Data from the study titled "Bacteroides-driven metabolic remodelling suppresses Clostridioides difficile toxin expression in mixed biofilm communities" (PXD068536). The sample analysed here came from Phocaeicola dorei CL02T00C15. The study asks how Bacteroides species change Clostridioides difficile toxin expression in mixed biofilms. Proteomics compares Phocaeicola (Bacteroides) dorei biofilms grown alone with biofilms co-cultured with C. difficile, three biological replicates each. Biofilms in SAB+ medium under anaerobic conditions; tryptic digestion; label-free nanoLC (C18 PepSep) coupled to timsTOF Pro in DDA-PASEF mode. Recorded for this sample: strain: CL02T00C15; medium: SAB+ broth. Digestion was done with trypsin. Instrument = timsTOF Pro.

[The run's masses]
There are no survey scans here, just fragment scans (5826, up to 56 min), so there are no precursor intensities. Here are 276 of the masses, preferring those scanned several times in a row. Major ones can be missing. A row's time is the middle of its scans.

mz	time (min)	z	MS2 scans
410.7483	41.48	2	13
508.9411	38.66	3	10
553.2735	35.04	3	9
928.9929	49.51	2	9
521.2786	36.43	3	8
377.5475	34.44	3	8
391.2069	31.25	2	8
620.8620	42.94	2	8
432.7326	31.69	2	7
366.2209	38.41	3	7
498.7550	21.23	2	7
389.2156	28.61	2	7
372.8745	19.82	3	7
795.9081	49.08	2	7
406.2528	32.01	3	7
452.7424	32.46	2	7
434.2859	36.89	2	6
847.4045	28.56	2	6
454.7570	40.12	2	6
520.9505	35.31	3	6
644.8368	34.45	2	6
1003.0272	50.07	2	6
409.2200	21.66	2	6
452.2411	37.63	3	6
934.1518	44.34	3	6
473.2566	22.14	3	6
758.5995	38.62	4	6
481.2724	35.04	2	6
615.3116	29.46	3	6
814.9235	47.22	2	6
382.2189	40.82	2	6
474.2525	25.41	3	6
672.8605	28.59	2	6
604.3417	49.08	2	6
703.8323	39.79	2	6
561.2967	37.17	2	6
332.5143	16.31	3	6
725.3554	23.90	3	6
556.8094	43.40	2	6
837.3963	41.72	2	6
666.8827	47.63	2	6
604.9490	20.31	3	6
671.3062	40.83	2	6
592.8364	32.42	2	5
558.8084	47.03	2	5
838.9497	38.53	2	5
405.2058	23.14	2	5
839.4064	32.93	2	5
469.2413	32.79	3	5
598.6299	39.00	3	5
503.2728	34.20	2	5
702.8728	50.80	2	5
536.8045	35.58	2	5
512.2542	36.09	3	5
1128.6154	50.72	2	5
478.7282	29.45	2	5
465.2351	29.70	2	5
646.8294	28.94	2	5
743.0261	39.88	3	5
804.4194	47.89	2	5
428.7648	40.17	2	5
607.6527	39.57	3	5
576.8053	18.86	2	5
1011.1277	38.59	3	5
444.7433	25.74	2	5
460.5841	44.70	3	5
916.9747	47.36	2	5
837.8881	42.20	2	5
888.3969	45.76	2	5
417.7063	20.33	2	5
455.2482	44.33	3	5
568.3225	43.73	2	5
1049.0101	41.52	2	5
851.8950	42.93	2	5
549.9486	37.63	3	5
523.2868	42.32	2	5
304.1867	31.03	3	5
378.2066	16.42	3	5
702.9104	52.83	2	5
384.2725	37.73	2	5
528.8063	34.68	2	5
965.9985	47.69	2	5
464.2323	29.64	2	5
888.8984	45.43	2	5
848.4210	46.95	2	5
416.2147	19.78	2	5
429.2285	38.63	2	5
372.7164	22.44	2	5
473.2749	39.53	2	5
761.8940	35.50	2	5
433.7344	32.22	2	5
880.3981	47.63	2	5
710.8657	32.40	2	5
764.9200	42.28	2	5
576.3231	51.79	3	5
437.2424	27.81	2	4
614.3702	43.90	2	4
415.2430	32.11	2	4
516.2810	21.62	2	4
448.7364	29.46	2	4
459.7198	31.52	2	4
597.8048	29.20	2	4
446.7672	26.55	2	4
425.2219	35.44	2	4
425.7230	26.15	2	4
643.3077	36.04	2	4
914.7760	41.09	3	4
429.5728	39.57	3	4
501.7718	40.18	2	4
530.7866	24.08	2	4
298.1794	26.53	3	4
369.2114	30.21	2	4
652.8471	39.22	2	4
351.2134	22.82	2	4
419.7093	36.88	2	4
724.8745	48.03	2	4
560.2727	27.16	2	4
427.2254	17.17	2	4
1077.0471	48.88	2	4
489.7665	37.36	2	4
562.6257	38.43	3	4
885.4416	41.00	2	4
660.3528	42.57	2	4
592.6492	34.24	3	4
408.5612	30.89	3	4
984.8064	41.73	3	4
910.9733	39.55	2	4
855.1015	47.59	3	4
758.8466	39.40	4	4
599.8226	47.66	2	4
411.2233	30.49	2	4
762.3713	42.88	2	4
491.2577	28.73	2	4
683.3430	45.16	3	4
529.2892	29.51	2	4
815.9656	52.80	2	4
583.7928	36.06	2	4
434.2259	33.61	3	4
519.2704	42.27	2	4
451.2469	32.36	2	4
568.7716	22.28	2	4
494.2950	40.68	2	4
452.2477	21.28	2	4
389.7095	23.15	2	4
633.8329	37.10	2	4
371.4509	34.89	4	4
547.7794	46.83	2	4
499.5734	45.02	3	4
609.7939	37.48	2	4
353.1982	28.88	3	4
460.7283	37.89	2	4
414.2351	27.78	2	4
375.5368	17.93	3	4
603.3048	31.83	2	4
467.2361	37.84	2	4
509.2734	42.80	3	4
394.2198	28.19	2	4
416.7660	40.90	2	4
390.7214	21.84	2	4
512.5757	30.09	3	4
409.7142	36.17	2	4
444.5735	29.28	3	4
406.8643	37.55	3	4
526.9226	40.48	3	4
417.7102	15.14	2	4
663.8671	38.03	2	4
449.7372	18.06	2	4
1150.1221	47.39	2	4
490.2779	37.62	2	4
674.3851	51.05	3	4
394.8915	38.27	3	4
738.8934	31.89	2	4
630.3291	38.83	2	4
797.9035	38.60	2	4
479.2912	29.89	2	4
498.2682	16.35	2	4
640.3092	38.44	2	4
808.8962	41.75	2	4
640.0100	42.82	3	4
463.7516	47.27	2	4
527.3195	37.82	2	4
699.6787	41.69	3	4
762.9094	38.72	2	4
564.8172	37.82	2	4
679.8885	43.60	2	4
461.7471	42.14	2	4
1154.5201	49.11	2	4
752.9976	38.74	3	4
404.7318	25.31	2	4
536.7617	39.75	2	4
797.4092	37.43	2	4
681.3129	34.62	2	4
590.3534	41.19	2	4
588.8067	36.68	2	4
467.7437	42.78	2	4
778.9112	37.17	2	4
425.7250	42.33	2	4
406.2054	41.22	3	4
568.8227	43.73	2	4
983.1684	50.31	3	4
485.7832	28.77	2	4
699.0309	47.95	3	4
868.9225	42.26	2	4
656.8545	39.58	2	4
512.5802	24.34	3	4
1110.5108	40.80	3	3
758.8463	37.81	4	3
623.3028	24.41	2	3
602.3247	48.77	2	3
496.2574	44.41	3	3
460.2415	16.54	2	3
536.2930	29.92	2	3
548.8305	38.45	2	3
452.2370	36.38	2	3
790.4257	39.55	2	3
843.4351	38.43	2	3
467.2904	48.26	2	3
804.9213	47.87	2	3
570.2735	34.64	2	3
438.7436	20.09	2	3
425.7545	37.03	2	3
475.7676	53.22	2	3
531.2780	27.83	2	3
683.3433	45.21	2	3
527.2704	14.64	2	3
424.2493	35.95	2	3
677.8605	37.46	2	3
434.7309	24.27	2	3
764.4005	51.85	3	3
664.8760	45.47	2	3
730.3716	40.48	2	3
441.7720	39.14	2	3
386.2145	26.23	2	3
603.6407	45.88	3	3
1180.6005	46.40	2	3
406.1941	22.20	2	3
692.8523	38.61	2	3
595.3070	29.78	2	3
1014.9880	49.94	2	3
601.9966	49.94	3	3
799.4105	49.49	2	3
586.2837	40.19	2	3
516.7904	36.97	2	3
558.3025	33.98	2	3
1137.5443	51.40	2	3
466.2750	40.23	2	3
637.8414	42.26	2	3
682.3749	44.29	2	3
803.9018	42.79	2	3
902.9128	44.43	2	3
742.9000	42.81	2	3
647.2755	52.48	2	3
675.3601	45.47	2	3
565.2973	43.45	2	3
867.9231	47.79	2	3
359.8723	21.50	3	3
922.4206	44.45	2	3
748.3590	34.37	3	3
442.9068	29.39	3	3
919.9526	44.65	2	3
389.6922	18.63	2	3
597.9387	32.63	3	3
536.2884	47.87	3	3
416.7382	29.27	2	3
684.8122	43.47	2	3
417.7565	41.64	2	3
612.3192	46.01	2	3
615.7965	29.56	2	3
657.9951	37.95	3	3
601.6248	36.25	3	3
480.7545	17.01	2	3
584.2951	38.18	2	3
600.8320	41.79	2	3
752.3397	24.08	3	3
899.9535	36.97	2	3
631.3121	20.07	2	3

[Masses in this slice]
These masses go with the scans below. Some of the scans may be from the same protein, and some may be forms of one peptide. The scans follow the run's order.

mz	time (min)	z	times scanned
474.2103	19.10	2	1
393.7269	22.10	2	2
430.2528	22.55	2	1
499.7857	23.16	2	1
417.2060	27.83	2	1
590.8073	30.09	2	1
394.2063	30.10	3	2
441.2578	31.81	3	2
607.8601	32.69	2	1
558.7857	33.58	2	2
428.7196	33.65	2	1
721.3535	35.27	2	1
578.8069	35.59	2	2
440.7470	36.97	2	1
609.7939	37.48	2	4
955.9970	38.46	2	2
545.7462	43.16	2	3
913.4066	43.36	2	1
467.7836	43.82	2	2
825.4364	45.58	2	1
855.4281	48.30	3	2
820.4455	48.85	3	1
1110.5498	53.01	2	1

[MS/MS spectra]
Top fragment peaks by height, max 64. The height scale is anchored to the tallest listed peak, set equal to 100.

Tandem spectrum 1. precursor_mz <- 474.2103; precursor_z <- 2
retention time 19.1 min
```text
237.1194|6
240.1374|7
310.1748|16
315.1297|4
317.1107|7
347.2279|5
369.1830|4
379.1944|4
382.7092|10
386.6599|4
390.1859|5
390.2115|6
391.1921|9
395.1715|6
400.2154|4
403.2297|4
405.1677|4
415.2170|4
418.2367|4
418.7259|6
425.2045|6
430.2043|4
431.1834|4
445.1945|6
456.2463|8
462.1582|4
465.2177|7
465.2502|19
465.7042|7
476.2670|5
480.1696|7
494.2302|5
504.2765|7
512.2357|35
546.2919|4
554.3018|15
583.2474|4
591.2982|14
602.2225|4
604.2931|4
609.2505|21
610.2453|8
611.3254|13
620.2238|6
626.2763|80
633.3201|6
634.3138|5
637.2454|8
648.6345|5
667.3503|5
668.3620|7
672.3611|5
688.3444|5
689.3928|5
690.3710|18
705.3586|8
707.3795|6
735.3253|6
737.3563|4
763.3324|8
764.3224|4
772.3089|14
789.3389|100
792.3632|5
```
Fragment ions: 310.1748 is y2, 317.1107 is internal NSD, 386.6599 is y6-NH3^2, 395.1715 is y6^2, 425.2045 is y3, 480.1696 is internal YNSD, 494.2302 is y4-H2O, 512.2357 is y4, 609.2505 is y5-NH3, 620.2238 is b6-H2O, 626.2763 is y5, 772.3089 is y6-NH3, 789.3389 is y6
Suggested sequence: GTYNSDYK
Est. probability: 0.99
Runners-up: none close
Protein: DUF4595 domain-containing protein (E1I98_18040, A0A4R4GCP0)

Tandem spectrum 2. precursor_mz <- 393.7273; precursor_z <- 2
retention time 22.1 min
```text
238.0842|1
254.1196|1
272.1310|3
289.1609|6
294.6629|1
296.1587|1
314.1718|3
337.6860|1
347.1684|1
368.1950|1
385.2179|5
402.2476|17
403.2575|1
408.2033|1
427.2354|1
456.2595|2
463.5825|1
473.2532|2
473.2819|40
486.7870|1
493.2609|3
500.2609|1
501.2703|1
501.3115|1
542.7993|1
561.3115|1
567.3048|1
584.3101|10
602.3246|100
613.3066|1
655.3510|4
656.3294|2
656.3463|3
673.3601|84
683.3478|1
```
Fragment ions: 272.1310 is y2-NH3, 289.1609 is y2, 296.1587 is b3-H2O, 314.1718 is b3, 385.2179 is prec-NH3^2, 402.2476 is y3, 456.2595 is y4-NH3, 473.2819 is y4, 584.3101 is y5-H2O, 602.3246 is y5, 655.3510 is y6-H2O, 656.3294 is y6-NH3, 673.3601 is y6
Suggested sequence: LAEAINR
Est. probability: 0.99
Runners-up: none close
Protein: Superoxide dismutase (F2Y61_13745, A0A5M5ZWD9)

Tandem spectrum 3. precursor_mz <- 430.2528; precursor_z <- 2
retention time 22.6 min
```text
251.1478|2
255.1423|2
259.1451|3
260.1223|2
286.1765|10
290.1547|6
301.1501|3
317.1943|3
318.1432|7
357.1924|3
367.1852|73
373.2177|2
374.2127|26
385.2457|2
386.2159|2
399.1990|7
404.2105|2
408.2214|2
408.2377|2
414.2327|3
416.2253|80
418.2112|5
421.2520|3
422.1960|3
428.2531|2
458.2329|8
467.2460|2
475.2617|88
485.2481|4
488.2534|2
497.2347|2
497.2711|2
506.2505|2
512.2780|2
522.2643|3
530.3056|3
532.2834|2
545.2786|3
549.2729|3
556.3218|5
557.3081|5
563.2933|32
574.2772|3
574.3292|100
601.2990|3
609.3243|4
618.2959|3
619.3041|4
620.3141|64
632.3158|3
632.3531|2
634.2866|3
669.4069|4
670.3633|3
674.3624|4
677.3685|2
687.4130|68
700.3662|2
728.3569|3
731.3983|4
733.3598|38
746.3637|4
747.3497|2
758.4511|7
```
Fragment ions: 286.1765 is b3, 301.1501 is internal TGAA, 317.1943 is y3, 357.1924 is y4-NH3, 374.2127 is y4, 385.2457 is b4, 421.2520 is prec-H2O^2, 458.2329 is y5-NH3, 475.2617 is y5, 556.3218 is y6-H2O, 557.3081 is y6-NH3, 574.3292 is y6, 669.4069 is y7-H2O, 687.4130 is y7, 758.4511 is y8
Suggested sequence: TAIVTGAAR
Est. probability: 0.99
Runners-up: none close
Protein: 3-oxoacyl-[acyl-carrier-protein] reductase (fabG, A0A076IUR5)

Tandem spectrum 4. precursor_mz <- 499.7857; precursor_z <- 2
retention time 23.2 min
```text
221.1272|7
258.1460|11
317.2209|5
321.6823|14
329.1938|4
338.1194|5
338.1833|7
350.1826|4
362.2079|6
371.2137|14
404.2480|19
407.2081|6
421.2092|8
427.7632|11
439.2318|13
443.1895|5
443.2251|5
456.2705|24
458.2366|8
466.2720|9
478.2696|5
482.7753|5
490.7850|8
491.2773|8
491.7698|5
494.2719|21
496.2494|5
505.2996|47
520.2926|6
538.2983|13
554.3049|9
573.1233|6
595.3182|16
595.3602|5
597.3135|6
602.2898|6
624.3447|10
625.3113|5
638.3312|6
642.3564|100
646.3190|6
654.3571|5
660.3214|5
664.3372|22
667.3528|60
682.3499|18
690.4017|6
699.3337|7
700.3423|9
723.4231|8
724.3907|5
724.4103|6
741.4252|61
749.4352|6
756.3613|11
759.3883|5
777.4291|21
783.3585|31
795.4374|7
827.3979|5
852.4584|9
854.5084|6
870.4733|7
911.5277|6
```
Fragment ions: 258.1460 is b3, 317.2209 is y3, 321.6823 is y6^2, 338.1833 is internal VHT, 362.2079 is y7-H2O^2, 371.2137 is y7^2, 404.2480 is y4, 427.7632 is y8^2, 439.2318 is internal HTSI, 456.2705 is y9^2, 490.7850 is prec-H2O^2, 491.2773 is prec-NH3^2, 494.2719 is b5, 505.2996 is y5, 595.3182 is b6, 624.3447 is y6-H2O, 642.3564 is y6, 654.3571 is a7, 664.3372 is b7-H2O, 682.3499 is b7, 723.4231 is y7-H2O, 724.3907 is y7-NH3, 741.4252 is y7, 777.4291 is b8-H2O, 795.4374 is b8, 852.4584 is b9, 854.5084 is y8, 911.5277 is y9
Suggested sequence: SGIVHTSIGK
Est. probability: 0.99
Runners-up: none close
Protein: Large ribosomal subunit protein uL1 (rplA, A0A5C6KYR9)

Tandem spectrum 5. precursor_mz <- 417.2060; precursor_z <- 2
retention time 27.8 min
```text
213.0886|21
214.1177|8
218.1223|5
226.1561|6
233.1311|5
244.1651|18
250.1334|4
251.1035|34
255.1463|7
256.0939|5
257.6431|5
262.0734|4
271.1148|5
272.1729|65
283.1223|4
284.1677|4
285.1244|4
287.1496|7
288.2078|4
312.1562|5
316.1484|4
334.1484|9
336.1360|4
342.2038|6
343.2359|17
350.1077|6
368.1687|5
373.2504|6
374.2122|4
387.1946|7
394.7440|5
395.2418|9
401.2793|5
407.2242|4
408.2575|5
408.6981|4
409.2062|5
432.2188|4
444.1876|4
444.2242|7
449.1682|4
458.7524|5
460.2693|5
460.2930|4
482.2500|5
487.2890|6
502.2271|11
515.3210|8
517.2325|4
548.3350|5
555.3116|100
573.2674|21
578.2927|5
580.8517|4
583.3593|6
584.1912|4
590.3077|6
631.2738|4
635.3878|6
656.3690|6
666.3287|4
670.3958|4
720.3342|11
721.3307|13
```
Fragment ions: 255.1463 is y2-NH3, 272.1729 is y2, 408.6981 is prec-NH3^2, 449.1682 is internal FADD, 502.2271 is y4, 573.2674 is y5, 720.3342 is y6
Suggested sequence: LFADDPR
Est. probability: 0.90
Runners-up: none close
Protein: Phosphopantetheine adenylyltransferase (coaD, A0A1Y4PF66)

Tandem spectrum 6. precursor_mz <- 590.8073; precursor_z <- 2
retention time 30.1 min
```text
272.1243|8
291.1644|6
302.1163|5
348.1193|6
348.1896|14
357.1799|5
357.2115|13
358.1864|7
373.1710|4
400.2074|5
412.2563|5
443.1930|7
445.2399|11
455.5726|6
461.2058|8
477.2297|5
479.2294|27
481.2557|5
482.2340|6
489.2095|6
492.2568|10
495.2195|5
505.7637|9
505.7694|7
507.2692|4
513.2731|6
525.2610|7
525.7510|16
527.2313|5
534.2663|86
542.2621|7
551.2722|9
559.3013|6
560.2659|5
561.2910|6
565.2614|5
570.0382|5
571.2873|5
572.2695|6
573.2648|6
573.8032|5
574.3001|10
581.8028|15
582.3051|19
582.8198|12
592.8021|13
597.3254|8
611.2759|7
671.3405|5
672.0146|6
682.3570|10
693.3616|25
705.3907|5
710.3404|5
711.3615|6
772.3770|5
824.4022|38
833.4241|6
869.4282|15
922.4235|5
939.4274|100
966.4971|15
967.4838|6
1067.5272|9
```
Fragment ions: 291.1644 is y3, 348.1896 is y4, 357.2115 is b3, 461.2058 is y9-H2O^2, 479.2294 is y5, 525.2610 is y10-H2O^2, 525.7510 is y10-NH3^2, 534.2663 is y10^2, 571.2873 is b5-H2O, 572.2695 is b5-NH3, 574.3001 is y6-H2O, 581.8028 is prec-H2O^2, 582.3051 is prec-H2O^2+i, 693.3616 is y7, 824.4022 is y8, 833.4241 is b7, 939.4274 is y9, 1067.5272 is y10
Suggested sequence: LKDMTLMGGSK
Est. probability: 0.99
Runners-up: none close
Protein: DUF4595 domain-containing protein (E1I98_18040, A0A4R4GCP0)

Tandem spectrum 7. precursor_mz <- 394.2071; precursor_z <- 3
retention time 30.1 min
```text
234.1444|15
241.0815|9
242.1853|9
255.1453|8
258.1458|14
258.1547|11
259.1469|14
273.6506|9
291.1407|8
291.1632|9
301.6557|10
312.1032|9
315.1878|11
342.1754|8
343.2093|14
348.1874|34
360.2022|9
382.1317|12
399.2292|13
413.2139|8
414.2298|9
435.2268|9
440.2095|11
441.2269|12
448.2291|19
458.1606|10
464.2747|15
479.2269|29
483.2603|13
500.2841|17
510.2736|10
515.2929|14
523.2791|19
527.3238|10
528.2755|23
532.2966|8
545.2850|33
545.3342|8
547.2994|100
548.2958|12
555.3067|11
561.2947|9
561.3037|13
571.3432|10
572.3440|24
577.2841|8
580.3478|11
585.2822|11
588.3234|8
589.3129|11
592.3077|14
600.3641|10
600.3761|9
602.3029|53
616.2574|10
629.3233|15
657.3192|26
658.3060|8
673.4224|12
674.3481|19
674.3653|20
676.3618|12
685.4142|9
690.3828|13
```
The same neutral mass as scan 6, in a different charge state and at about the same time. Shared peaks include scan 6's y3, y4 and y5.
Fragment ions: 234.1444 is y2, 242.1853 is b2, 291.1632 is y3, 348.1874 is y4, 479.2269 is y5, 592.3077 is y6
Suggested sequence: LKDMTLMGGSK
Est. probability: 0.90
Runners-up: none close
Protein: DUF4595 domain-containing protein (E1I98_18040, A0A4R4GCP0)

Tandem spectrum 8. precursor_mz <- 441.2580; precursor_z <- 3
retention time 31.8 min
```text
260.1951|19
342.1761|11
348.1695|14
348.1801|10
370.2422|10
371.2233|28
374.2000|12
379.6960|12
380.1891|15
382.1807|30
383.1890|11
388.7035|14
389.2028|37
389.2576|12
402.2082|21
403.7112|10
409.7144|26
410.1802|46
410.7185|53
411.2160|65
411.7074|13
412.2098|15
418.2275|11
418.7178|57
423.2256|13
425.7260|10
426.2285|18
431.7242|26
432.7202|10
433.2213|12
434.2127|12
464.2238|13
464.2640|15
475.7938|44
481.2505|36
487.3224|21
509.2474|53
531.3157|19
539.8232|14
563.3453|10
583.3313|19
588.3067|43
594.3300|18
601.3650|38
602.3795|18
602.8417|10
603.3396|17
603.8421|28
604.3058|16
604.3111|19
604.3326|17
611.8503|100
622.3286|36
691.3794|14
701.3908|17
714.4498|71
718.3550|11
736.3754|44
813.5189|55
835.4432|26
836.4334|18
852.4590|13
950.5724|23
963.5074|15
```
Fragment ions: 260.1951 is y2, 342.1761 is internal NVQ, 370.2422 is y3-H2O, 371.2233 is y3-NH3, 409.7144 is b8-NH3^2, 410.1802 is internal GSQH, 418.2275 is b8^2, 464.2640 is internal HVIN, 475.7938 is y8^2, 481.2505 is a5, 487.3224 is y4, 509.2474 is b5, 531.3157 is y9-NH3^2, 539.8232 is y9^2, 583.3313 is y10^2, 601.3650 is y5, 602.8417 is y11-H2O^2, 603.3396 is y11-NH3^2, 611.8503 is y11^2, 714.4498 is y6, 813.5189 is y7, 835.4432 is b8, 950.5724 is y8
Suggested sequence: VGSQHVINVQLK
Est. probability: 0.99
Runners-up: none close
Protein: TonB-dependent receptor (F2Z07_03435, A0A6L3IW14)

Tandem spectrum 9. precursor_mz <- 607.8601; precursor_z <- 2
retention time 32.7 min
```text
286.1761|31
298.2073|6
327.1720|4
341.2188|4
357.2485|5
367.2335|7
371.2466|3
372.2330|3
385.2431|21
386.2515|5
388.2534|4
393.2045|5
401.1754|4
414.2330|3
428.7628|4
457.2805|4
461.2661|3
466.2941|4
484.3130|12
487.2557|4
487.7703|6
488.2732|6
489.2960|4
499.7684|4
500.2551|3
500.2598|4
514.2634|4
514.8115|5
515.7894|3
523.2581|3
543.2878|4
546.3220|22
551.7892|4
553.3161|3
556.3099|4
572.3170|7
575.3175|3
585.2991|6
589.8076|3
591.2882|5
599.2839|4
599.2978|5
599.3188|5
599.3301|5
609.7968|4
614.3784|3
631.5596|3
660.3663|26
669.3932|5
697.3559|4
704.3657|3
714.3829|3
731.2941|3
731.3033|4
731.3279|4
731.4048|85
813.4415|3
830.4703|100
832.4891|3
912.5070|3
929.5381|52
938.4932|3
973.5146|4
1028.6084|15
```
Fragment ions: none
Suggested sequence: no peptide assigned

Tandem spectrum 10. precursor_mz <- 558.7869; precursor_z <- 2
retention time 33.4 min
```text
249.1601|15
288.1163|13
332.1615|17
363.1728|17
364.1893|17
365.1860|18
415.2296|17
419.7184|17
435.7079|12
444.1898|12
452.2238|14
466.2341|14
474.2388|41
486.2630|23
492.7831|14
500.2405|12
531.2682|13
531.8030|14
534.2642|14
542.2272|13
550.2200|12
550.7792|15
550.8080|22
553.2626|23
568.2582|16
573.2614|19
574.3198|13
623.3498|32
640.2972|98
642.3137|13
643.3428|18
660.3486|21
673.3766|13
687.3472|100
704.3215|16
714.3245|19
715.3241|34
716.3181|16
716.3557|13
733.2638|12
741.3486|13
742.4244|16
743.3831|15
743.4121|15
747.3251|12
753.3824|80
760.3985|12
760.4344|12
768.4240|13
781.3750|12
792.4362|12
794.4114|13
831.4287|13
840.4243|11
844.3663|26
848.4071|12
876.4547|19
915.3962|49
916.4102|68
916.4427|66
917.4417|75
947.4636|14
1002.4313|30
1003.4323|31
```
Fragment ions: 364.1893 is b3, 365.1860 is y3, 466.2341 is y4, 553.2626 is y5, 640.2972 is y6, 753.3824 is y7, 916.4427 is y8, 917.4417 is y8+i
Suggested sequence: SIYLSSTMSK
Est. probability: 0.99
Runners-up: none close
Protein: Large ribosomal subunit protein uL1 (rplA, A0A5C6KYR9)

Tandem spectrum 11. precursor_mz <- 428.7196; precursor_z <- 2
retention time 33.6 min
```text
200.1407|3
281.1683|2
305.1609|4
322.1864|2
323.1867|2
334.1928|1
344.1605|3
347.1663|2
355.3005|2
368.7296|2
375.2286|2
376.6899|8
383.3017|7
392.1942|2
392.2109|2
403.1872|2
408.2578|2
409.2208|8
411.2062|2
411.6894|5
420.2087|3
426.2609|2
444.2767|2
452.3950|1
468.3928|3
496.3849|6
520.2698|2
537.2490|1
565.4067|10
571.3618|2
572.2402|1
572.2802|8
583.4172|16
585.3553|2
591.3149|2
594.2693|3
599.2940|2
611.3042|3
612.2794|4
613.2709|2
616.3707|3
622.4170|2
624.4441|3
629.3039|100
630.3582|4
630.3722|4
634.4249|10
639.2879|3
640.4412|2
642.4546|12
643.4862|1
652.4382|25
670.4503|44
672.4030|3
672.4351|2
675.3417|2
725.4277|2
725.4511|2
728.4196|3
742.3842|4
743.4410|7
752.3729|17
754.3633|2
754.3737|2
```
Fragment ions: 200.1407 is a2, 305.1609 is y2-NH3, 322.1864 is y2, 392.1942 is y3-NH3, 409.2208 is y3, 420.2087 is prec-NH3^2, 572.2802 is y4, 612.2794 is y5-NH3, 629.3039 is y5, 742.3842 is y6
Suggested sequence: NIGYSFR
Est. probability: 0.99
Runners-up: none close
Protein: DUF4595 domain-containing protein (E1I98_18040, A0A4R4GCP0)

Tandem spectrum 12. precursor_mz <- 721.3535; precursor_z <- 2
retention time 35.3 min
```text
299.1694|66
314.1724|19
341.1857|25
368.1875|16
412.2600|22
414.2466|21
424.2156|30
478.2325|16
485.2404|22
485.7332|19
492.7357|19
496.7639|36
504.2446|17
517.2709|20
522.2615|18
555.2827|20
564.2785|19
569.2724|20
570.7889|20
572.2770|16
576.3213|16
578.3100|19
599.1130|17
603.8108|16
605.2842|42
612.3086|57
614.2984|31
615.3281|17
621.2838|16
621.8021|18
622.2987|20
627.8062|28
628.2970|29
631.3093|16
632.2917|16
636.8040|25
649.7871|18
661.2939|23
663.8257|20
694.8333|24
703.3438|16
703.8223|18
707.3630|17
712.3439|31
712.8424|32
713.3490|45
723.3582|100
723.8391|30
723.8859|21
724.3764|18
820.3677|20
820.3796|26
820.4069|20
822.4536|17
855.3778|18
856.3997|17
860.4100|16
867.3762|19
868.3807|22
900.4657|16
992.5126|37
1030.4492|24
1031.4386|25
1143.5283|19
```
Fragment ions: 299.1694 is b3, 412.2600 is b4, 572.2770 is y10^2, 605.2842 is y6, 712.3439 is prec-H2O^2, 712.8424 is prec-NH3^2, 713.3490 is prec-NH3^2+i, 820.3796 is b7-NH3, 867.3762 is y8, 1030.4492 is y9, 1143.5283 is y10
Suggested sequence: VAQIYFDGGQTDK
Est. probability: 0.90
Runners-up: none close
Protein: Tetratricopeptide repeat protein (QNN11_03055, A0AA95HVQ9)

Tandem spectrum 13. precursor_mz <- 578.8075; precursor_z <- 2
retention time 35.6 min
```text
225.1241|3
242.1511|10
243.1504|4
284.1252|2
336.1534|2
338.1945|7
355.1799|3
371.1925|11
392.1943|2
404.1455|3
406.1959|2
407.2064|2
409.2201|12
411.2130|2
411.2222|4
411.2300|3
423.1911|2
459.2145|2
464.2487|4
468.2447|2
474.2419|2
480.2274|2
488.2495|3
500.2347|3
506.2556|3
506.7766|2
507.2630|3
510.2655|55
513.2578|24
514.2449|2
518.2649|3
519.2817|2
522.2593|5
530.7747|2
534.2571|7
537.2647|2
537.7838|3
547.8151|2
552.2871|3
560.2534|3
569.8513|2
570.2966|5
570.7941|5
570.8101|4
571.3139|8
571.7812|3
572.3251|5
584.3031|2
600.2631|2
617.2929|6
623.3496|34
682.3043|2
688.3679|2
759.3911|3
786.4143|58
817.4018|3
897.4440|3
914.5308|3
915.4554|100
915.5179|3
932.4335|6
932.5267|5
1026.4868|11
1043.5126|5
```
Fragment ions: 225.1241 is b2-NH3, 242.1511 is b2, 336.1534 is internal TAY, 371.1925 is b3, 392.1943 is y3-NH3, 406.1959 is internal EYI, 409.2201 is y3, 510.2655 is y4, 513.2578 is y8-H2O^2, 522.2593 is y8^2, 534.2571 is b4, 570.2966 is prec-NH3^2, 570.7941 is prec-NH3^2+i, 623.3496 is y5, 786.4143 is y6, 897.4440 is y7-H2O, 915.4554 is y7, 1026.4868 is y8-NH3, 1043.5126 is y8
Suggested sequence: LQEYITAYR
Est. probability: 0.99
Runners-up: none close
Protein: Chain-length determining protein (E1I98_00440, A0A4R4GED0)

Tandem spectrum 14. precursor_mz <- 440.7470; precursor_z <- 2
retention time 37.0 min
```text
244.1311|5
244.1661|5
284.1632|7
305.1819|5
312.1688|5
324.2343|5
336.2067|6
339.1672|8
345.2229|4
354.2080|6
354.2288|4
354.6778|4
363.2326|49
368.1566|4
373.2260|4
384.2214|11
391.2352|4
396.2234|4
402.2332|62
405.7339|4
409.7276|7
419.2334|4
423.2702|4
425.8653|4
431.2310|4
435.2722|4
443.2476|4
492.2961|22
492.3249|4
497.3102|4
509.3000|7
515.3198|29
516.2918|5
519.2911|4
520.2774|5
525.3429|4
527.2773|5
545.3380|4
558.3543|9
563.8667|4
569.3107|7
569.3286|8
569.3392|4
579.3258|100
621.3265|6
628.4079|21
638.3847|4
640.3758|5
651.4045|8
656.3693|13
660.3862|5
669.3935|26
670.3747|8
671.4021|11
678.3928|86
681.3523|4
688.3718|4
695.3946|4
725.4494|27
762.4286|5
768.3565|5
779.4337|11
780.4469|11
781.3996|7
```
Fragment ions: 284.1632 is b3-H2O, 345.2229 is y3, 492.2961 is y4, 579.3258 is y5, 660.3862 is y6-H2O, 678.3928 is y6, 688.3718 is b7-H2O, 762.4286 is y7-NH3, 779.4337 is y7
Suggested sequence: TTVSFLGR
Est. probability: 0.99
Runners-up: none close
Protein: TonB-dependent receptor (F2Z07_03435, A0A6L3IW14)

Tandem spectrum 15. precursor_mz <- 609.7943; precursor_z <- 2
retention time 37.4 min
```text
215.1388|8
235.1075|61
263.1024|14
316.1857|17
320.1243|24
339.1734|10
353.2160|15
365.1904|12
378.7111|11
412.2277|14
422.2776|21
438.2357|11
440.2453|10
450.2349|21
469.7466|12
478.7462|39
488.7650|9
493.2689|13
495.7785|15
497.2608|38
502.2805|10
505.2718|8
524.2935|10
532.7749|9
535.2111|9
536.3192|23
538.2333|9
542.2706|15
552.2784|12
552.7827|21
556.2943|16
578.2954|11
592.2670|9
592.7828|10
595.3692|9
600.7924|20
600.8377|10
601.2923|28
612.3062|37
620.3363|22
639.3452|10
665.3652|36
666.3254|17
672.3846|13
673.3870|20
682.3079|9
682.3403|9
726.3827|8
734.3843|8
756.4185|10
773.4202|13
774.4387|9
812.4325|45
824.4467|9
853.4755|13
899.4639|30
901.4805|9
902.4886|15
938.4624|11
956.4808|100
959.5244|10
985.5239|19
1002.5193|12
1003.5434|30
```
Fragment ions: 235.1075 is a2, 263.1024 is b2, 320.1243 is b3, 422.2776 is y3, 450.2349 is y7^2, 478.7462 is y8^2, 536.3192 is y4, 538.2333 is internal FENF, 552.2784 is y9^2, 600.7924 is prec-H2O^2, 601.2923 is prec-H2O^2+i, 665.3652 is y5, 812.4325 is y6, 899.4639 is y7, 956.4808 is y8
Suggested sequence: DFGSFENFKK
Est. probability: 0.99
Runners-up: none close
Protein: Superoxide dismutase (F2Y61_13745, A0A5M5ZWD9)

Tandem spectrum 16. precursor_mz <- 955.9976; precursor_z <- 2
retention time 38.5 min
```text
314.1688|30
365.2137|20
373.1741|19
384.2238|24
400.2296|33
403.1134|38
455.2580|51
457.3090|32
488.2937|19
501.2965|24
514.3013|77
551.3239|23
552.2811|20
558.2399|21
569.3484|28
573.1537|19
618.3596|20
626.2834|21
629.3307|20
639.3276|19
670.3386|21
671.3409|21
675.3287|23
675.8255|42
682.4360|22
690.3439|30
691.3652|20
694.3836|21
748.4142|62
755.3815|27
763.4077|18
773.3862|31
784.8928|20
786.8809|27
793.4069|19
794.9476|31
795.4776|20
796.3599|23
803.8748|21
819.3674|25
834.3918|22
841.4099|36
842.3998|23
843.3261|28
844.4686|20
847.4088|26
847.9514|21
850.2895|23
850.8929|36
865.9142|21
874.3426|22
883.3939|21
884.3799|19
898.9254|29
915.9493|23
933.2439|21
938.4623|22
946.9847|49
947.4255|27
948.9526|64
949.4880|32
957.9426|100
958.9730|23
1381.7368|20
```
Fragment ions: 455.2580 is b5, 514.3013 is y4, 551.3239 is b6-NH3, 629.3307 is y5, 755.3815 is y7-H2O, 773.3862 is y7, 795.4776 is b8
Suggested sequence: VAGVQIINSGQAGSDPEIR
Est. probability: 0.90
Runners-up: none close
Protein: TonB-dependent receptor (F2Z07_03435, A0A6L3IW14)

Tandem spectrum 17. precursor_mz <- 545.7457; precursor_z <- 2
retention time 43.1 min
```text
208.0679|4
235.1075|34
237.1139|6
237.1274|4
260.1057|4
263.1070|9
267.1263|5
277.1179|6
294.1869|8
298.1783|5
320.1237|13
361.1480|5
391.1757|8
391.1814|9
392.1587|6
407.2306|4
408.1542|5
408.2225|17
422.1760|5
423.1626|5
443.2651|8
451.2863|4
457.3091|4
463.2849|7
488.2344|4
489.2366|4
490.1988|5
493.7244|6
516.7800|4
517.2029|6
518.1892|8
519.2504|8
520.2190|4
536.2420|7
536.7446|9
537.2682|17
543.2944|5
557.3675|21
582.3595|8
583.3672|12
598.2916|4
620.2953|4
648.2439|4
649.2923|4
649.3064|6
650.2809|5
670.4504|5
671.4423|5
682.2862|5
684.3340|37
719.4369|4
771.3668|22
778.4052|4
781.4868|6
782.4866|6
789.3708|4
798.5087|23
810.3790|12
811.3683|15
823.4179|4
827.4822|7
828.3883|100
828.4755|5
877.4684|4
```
Against scan 15, the neutral mass is about 128.10 Da lighter. The peaks in common include scan 15's b2 and b3. Shifted by that mass: scan 15's y3 to 294.1869 (y2 here), y4 to 408.2225 (y3 here), y5 to 537.2682 (y4 here), y6 to 684.3340 (y5 here), y7 to 771.3668 (y6 here).
Fragment ions: 235.1075 is a2, 263.1070 is b2, 277.1179 is internal FE, 294.1869 is y2, 320.1237 is b3, 408.2225 is y3, 488.2344 is y8^2, 519.2504 is y4-H2O, 536.7446 is prec-H2O^2, 537.2682 is y4, 684.3340 is y5, 771.3668 is y6, 810.3790 is y7-H2O, 811.3683 is y7-NH3, 828.3883 is y7
Suggested sequence: DFGSFENFK
Est. probability: 0.99
Runners-up: none close
Protein: Superoxide dismutase (F2Y61_13745, A0A5M5ZWD9)

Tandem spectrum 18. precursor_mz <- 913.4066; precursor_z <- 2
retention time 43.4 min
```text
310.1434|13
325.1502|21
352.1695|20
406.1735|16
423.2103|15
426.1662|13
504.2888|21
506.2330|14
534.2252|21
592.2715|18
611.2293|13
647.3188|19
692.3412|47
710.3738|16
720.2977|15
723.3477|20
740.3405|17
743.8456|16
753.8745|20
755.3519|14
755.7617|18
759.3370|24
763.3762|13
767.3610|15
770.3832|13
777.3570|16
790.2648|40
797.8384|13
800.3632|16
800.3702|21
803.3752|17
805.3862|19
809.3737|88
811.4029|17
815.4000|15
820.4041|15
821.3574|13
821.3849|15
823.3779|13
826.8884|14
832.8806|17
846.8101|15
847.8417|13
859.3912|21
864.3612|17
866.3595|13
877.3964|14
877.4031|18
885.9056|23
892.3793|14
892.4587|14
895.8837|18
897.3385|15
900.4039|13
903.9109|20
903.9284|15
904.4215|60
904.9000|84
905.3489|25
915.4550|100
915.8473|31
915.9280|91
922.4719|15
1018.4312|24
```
Fragment ions: 406.1735 is b3, 506.2330 is a4, 534.2252 is b4, 692.3412 is y6, 720.2977 is b6, 763.3762 is y7, 904.9000 is prec-NH3^2
Suggested sequence: QNYQADDDIAGMIESR
Est. probability: 0.90
Runners-up: none close
Protein: Tetratricopeptide repeat protein (QNN11_03055, A0AA95HVQ9)

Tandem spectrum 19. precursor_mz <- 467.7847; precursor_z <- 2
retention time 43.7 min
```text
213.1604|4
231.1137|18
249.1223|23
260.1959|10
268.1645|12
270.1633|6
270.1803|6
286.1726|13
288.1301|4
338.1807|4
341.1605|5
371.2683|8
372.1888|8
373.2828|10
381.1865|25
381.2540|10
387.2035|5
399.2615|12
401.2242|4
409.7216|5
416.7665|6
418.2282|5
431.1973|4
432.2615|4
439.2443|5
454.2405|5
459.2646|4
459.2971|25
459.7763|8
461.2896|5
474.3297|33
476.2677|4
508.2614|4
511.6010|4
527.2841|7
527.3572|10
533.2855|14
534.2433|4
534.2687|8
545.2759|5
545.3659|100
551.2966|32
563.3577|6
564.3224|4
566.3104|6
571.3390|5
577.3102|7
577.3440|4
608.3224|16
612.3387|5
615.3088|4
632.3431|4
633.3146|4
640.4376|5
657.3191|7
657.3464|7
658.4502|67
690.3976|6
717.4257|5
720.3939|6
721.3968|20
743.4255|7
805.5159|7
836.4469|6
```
Fragment ions: 249.1223 is a2, 260.1959 is y2, 372.1888 is b3-H2O, 373.2828 is y3, 399.2615 is internal IATI, 459.2646 is prec-NH3^2, 474.3297 is y4, 527.3572 is y5-H2O, 545.3659 is y5, 640.4376 is y6-H2O, 658.4502 is y6, 805.5159 is y7
Suggested sequence: EFIATIIK
Est. probability: 0.99
Runners-up: none close
Protein: Large ribosomal subunit protein uL1 (rplA, A0A5C6KYR9)

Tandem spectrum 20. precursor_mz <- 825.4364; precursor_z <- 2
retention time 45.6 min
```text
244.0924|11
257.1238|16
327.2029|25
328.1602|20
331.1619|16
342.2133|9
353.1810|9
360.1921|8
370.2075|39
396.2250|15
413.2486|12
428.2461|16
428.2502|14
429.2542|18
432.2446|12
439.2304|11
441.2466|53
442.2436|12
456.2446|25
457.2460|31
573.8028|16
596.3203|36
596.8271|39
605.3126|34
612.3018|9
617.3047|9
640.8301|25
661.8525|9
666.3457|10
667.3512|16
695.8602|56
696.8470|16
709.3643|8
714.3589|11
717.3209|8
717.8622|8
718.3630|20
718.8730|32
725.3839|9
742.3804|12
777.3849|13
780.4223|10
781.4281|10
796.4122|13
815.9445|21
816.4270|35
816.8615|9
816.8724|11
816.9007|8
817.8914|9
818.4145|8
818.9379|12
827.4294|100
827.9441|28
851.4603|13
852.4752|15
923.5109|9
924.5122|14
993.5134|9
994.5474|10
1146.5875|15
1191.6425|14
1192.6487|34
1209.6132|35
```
Fragment ions: 257.1238 is b3, 342.2133 is a4, 353.1810 is b4-NH3, 370.2075 is b4, 413.2486 is a5, 441.2466 is b5, 605.3126 is y11^2, 640.8301 is y12^2, 742.3804 is b8, 777.3849 is y7-H2O, 816.4270 is prec-H2O^2, 1209.6132 is y11
Suggested sequence: ANAIAPGFIITDM(+15.99)TAK
Est. probability: 0.90
Runners-up: none close
Protein: 3-oxoacyl-[acyl-carrier-protein] reductase (fabG, A0A076IUR5)

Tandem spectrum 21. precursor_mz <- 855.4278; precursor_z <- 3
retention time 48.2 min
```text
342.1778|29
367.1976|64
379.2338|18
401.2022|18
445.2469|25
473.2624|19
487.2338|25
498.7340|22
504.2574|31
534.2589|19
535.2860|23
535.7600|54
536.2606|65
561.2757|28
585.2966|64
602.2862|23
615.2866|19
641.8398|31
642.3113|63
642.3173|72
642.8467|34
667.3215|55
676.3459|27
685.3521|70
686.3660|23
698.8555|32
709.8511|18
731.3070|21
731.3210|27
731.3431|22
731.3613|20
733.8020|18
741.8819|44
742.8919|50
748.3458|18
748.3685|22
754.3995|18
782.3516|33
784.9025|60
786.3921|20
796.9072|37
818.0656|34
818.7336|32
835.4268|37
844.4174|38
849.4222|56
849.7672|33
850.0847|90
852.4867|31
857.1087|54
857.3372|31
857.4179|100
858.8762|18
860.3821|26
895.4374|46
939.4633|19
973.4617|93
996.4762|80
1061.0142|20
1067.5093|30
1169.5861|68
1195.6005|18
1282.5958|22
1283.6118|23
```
Fragment ions: 367.1976 is y3, 401.2022 is internal ATID, 445.2469 is b4, 487.2338 is y4-NH3, 498.7340 is y8^2, 504.2574 is y4, 534.2589 is y9^2, 667.3215 is y5, 731.3431 is b7, 782.3516 is y6, 844.4174 is b8, 849.4222 is prec-H2O^3, 849.7672 is prec-NH3^3, 895.4374 is y7, 973.4617 is b9, 996.4762 is y8, 1067.5093 is y9, 1169.5861 is b11, 1282.5958 is y11
Suggested sequence: LPYANN(+0.98)GLEPVISQATIDYHYGK
Est. probability: 0.75
Runners-up: LPYAN(+0.98)NGLEPVISQATIDYHYGK [0.20]
Protein: Superoxide dismutase (F2Y61_13745, A0A5M5ZWD9)

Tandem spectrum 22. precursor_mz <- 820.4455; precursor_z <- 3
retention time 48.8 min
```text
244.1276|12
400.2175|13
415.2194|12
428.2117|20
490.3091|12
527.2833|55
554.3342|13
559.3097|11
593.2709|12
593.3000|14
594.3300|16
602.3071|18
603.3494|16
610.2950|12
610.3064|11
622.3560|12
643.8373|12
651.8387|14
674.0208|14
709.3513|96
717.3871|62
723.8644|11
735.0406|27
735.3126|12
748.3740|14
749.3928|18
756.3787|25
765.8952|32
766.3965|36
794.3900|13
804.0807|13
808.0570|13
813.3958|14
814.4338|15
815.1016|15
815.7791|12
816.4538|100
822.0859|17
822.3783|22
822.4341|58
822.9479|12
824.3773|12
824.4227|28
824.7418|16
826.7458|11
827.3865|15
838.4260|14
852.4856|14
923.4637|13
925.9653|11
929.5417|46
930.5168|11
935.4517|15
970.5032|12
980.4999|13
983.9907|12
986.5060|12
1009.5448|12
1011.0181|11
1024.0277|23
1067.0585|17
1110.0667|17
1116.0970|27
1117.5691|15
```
Fragment ions: 244.1276 is internal GSV, 400.2175 is y8-NH3^2, 415.2194 is internal SVDI, 554.3342 is b5, 593.3000 is b11-H2O^2, 602.3071 is b11^2, 603.3494 is y6, 651.8387 is b12^2, 709.3513 is b13^2, 717.3871 is y7, 765.8952 is b14^2, 766.3965 is b14^2+i, 814.4338 is prec-H2O^3, 816.4538 is y8, 822.4341 is b15^2, 822.9479 is y16-H2O^2, 929.5417 is y9
Suggested sequence: VVNQIKDDFGSVDILVNNAGITK
Est. probability: 0.90
Runners-up: none close
Protein: 3-oxoacyl-[acyl-carrier-protein] reductase (fabG, A0A076IUR5)

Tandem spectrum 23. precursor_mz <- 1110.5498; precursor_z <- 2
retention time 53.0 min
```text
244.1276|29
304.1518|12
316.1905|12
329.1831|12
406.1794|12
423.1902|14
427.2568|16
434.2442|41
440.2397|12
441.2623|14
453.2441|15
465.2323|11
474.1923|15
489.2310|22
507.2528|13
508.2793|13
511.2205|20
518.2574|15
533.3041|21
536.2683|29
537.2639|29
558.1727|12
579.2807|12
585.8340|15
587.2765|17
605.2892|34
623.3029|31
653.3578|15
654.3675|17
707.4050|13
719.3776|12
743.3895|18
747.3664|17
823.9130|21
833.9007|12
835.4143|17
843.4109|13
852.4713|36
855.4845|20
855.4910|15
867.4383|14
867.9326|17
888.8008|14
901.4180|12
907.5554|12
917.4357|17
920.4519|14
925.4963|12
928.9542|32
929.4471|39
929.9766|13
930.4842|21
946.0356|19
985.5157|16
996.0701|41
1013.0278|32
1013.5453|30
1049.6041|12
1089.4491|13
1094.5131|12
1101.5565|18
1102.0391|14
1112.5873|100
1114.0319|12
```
Fragment ions: 434.2442 is y4, 465.2323 is b4, 518.2574 is b5-H2O, 533.3041 is y5, 536.2683 is b5, 605.2892 is b6-H2O, 623.3029 is b6, 833.9007 is y15-H2O^2, 920.4519 is y17-NH3^2, 928.9542 is y17^2, 930.4842 is y8, 985.5157 is y18^2, 1101.5565 is prec-H2O^2, 1102.0391 is prec-NH3^2
Suggested sequence: YSITASPDNVLEFSYVGMVK
Est. probability: 0.90
Runners-up: none close
Protein: TonB-dependent receptor (F2Z07_03435, A0A6L3IW14)

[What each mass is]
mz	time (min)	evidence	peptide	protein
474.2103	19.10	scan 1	GTYNSDYK	DUF4595 domain-containing protein (A0A4R4GCP0)
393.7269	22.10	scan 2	LAEAINR	Superoxide dismutase (A0A5M5ZWD9)
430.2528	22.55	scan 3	TAIVTGAAR	fabG
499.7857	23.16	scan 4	SGIVHTSIGK	rplA
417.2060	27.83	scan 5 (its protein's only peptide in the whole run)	LFADDPR	coaD (rests on one peptide)
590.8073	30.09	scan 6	LKDMTLMGGSK	DUF4595 domain-containing protein (A0A4R4GCP0)
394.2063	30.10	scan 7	LKDMTLMGGSK	DUF4595 domain-containing protein (A0A4R4GCP0)
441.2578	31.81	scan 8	VGSQHVINVQLK	TonB-dependent receptor (A0A6L3IW14)
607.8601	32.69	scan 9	unassigned	-
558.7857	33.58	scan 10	SIYLSSTMSK	rplA
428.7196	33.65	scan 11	NIGYSFR	DUF4595 domain-containing protein (A0A4R4GCP0)
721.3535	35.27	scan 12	VAQIYFDGGQTDK	Tetratricopeptide repeat protein (A0AA95HVQ9)
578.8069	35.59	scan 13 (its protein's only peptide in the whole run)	LQEYITAYR	Chain-length determining protein (A0A4R4GED0) (rests on one peptide)
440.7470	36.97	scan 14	TTVSFLGR	TonB-dependent receptor (A0A6L3IW14)
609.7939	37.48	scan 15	DFGSFENFKK	Superoxide dismutase (A0A5M5ZWD9)
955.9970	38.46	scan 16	VAGVQIINSGQAGSDPEIR	TonB-dependent receptor (A0A6L3IW14)
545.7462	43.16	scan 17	DFGSFENFK	Superoxide dismutase (A0A5M5ZWD9)
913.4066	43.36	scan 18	QNYQADDDIAGMIESR	Tetratricopeptide repeat protein (A0AA95HVQ9)
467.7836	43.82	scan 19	EFIATIIK	rplA
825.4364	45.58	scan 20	ANAIAPGFIITDM(+15.99)TAK	fabG
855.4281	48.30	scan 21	LPYANN(+0.98)GLEPVISQATIDYHYGK (site uncertain)	Superoxide dismutase (A0A5M5ZWD9)
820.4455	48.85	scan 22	VVNQIKDDFGSVDILVNNAGITK	fabG
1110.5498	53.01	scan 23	YSITASPDNVLEFSYVGMVK	TonB-dependent receptor (A0A6L3IW14)

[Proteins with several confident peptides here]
- Scans 1, 6, 7 and 11: 3 peptides of DUF4595 domain-containing protein (E1I98_18040, A0A4R4GCP0). These scans cover residues 164-171 and 235-252 of its 263 residues.
- Scans 2, 15, 17 and 21: 4 peptides of Superoxide dismutase (F2Y61_13745, A0A5M5ZWD9). These scans cover residues 20-42 and 107-123 of its 205 residues.
- Scans 3, 20 and 22: 3 peptides of 3-oxoacyl-[acyl-carrier-protein] reductase (fabG, A0A076IUR5). These scans cover residues 8-16, 74-96 and 181-196 of its 248 residues.
- Scans 4, 10 and 19: 3 peptides of Large ribosomal subunit protein uL1 (rplA, A0A5C6KYR9). These scans cover residues 168-177, 191-198 and 211-220 of its 232 residues.
- Scans 8, 14, 16 and 23: 4 peptides of TonB-dependent receptor (F2Z07_03435, A0A6L3IW14). These scans cover residues 72-91, 96-107, 157-175 and 566-573 of its 1012 residues.
- Scans 12 and 18: 2 peptides of Tetratricopeptide repeat protein (QNN11_03055, A0AA95HVQ9). These scans cover residues 884-896 and 944-959 of its 967 residues.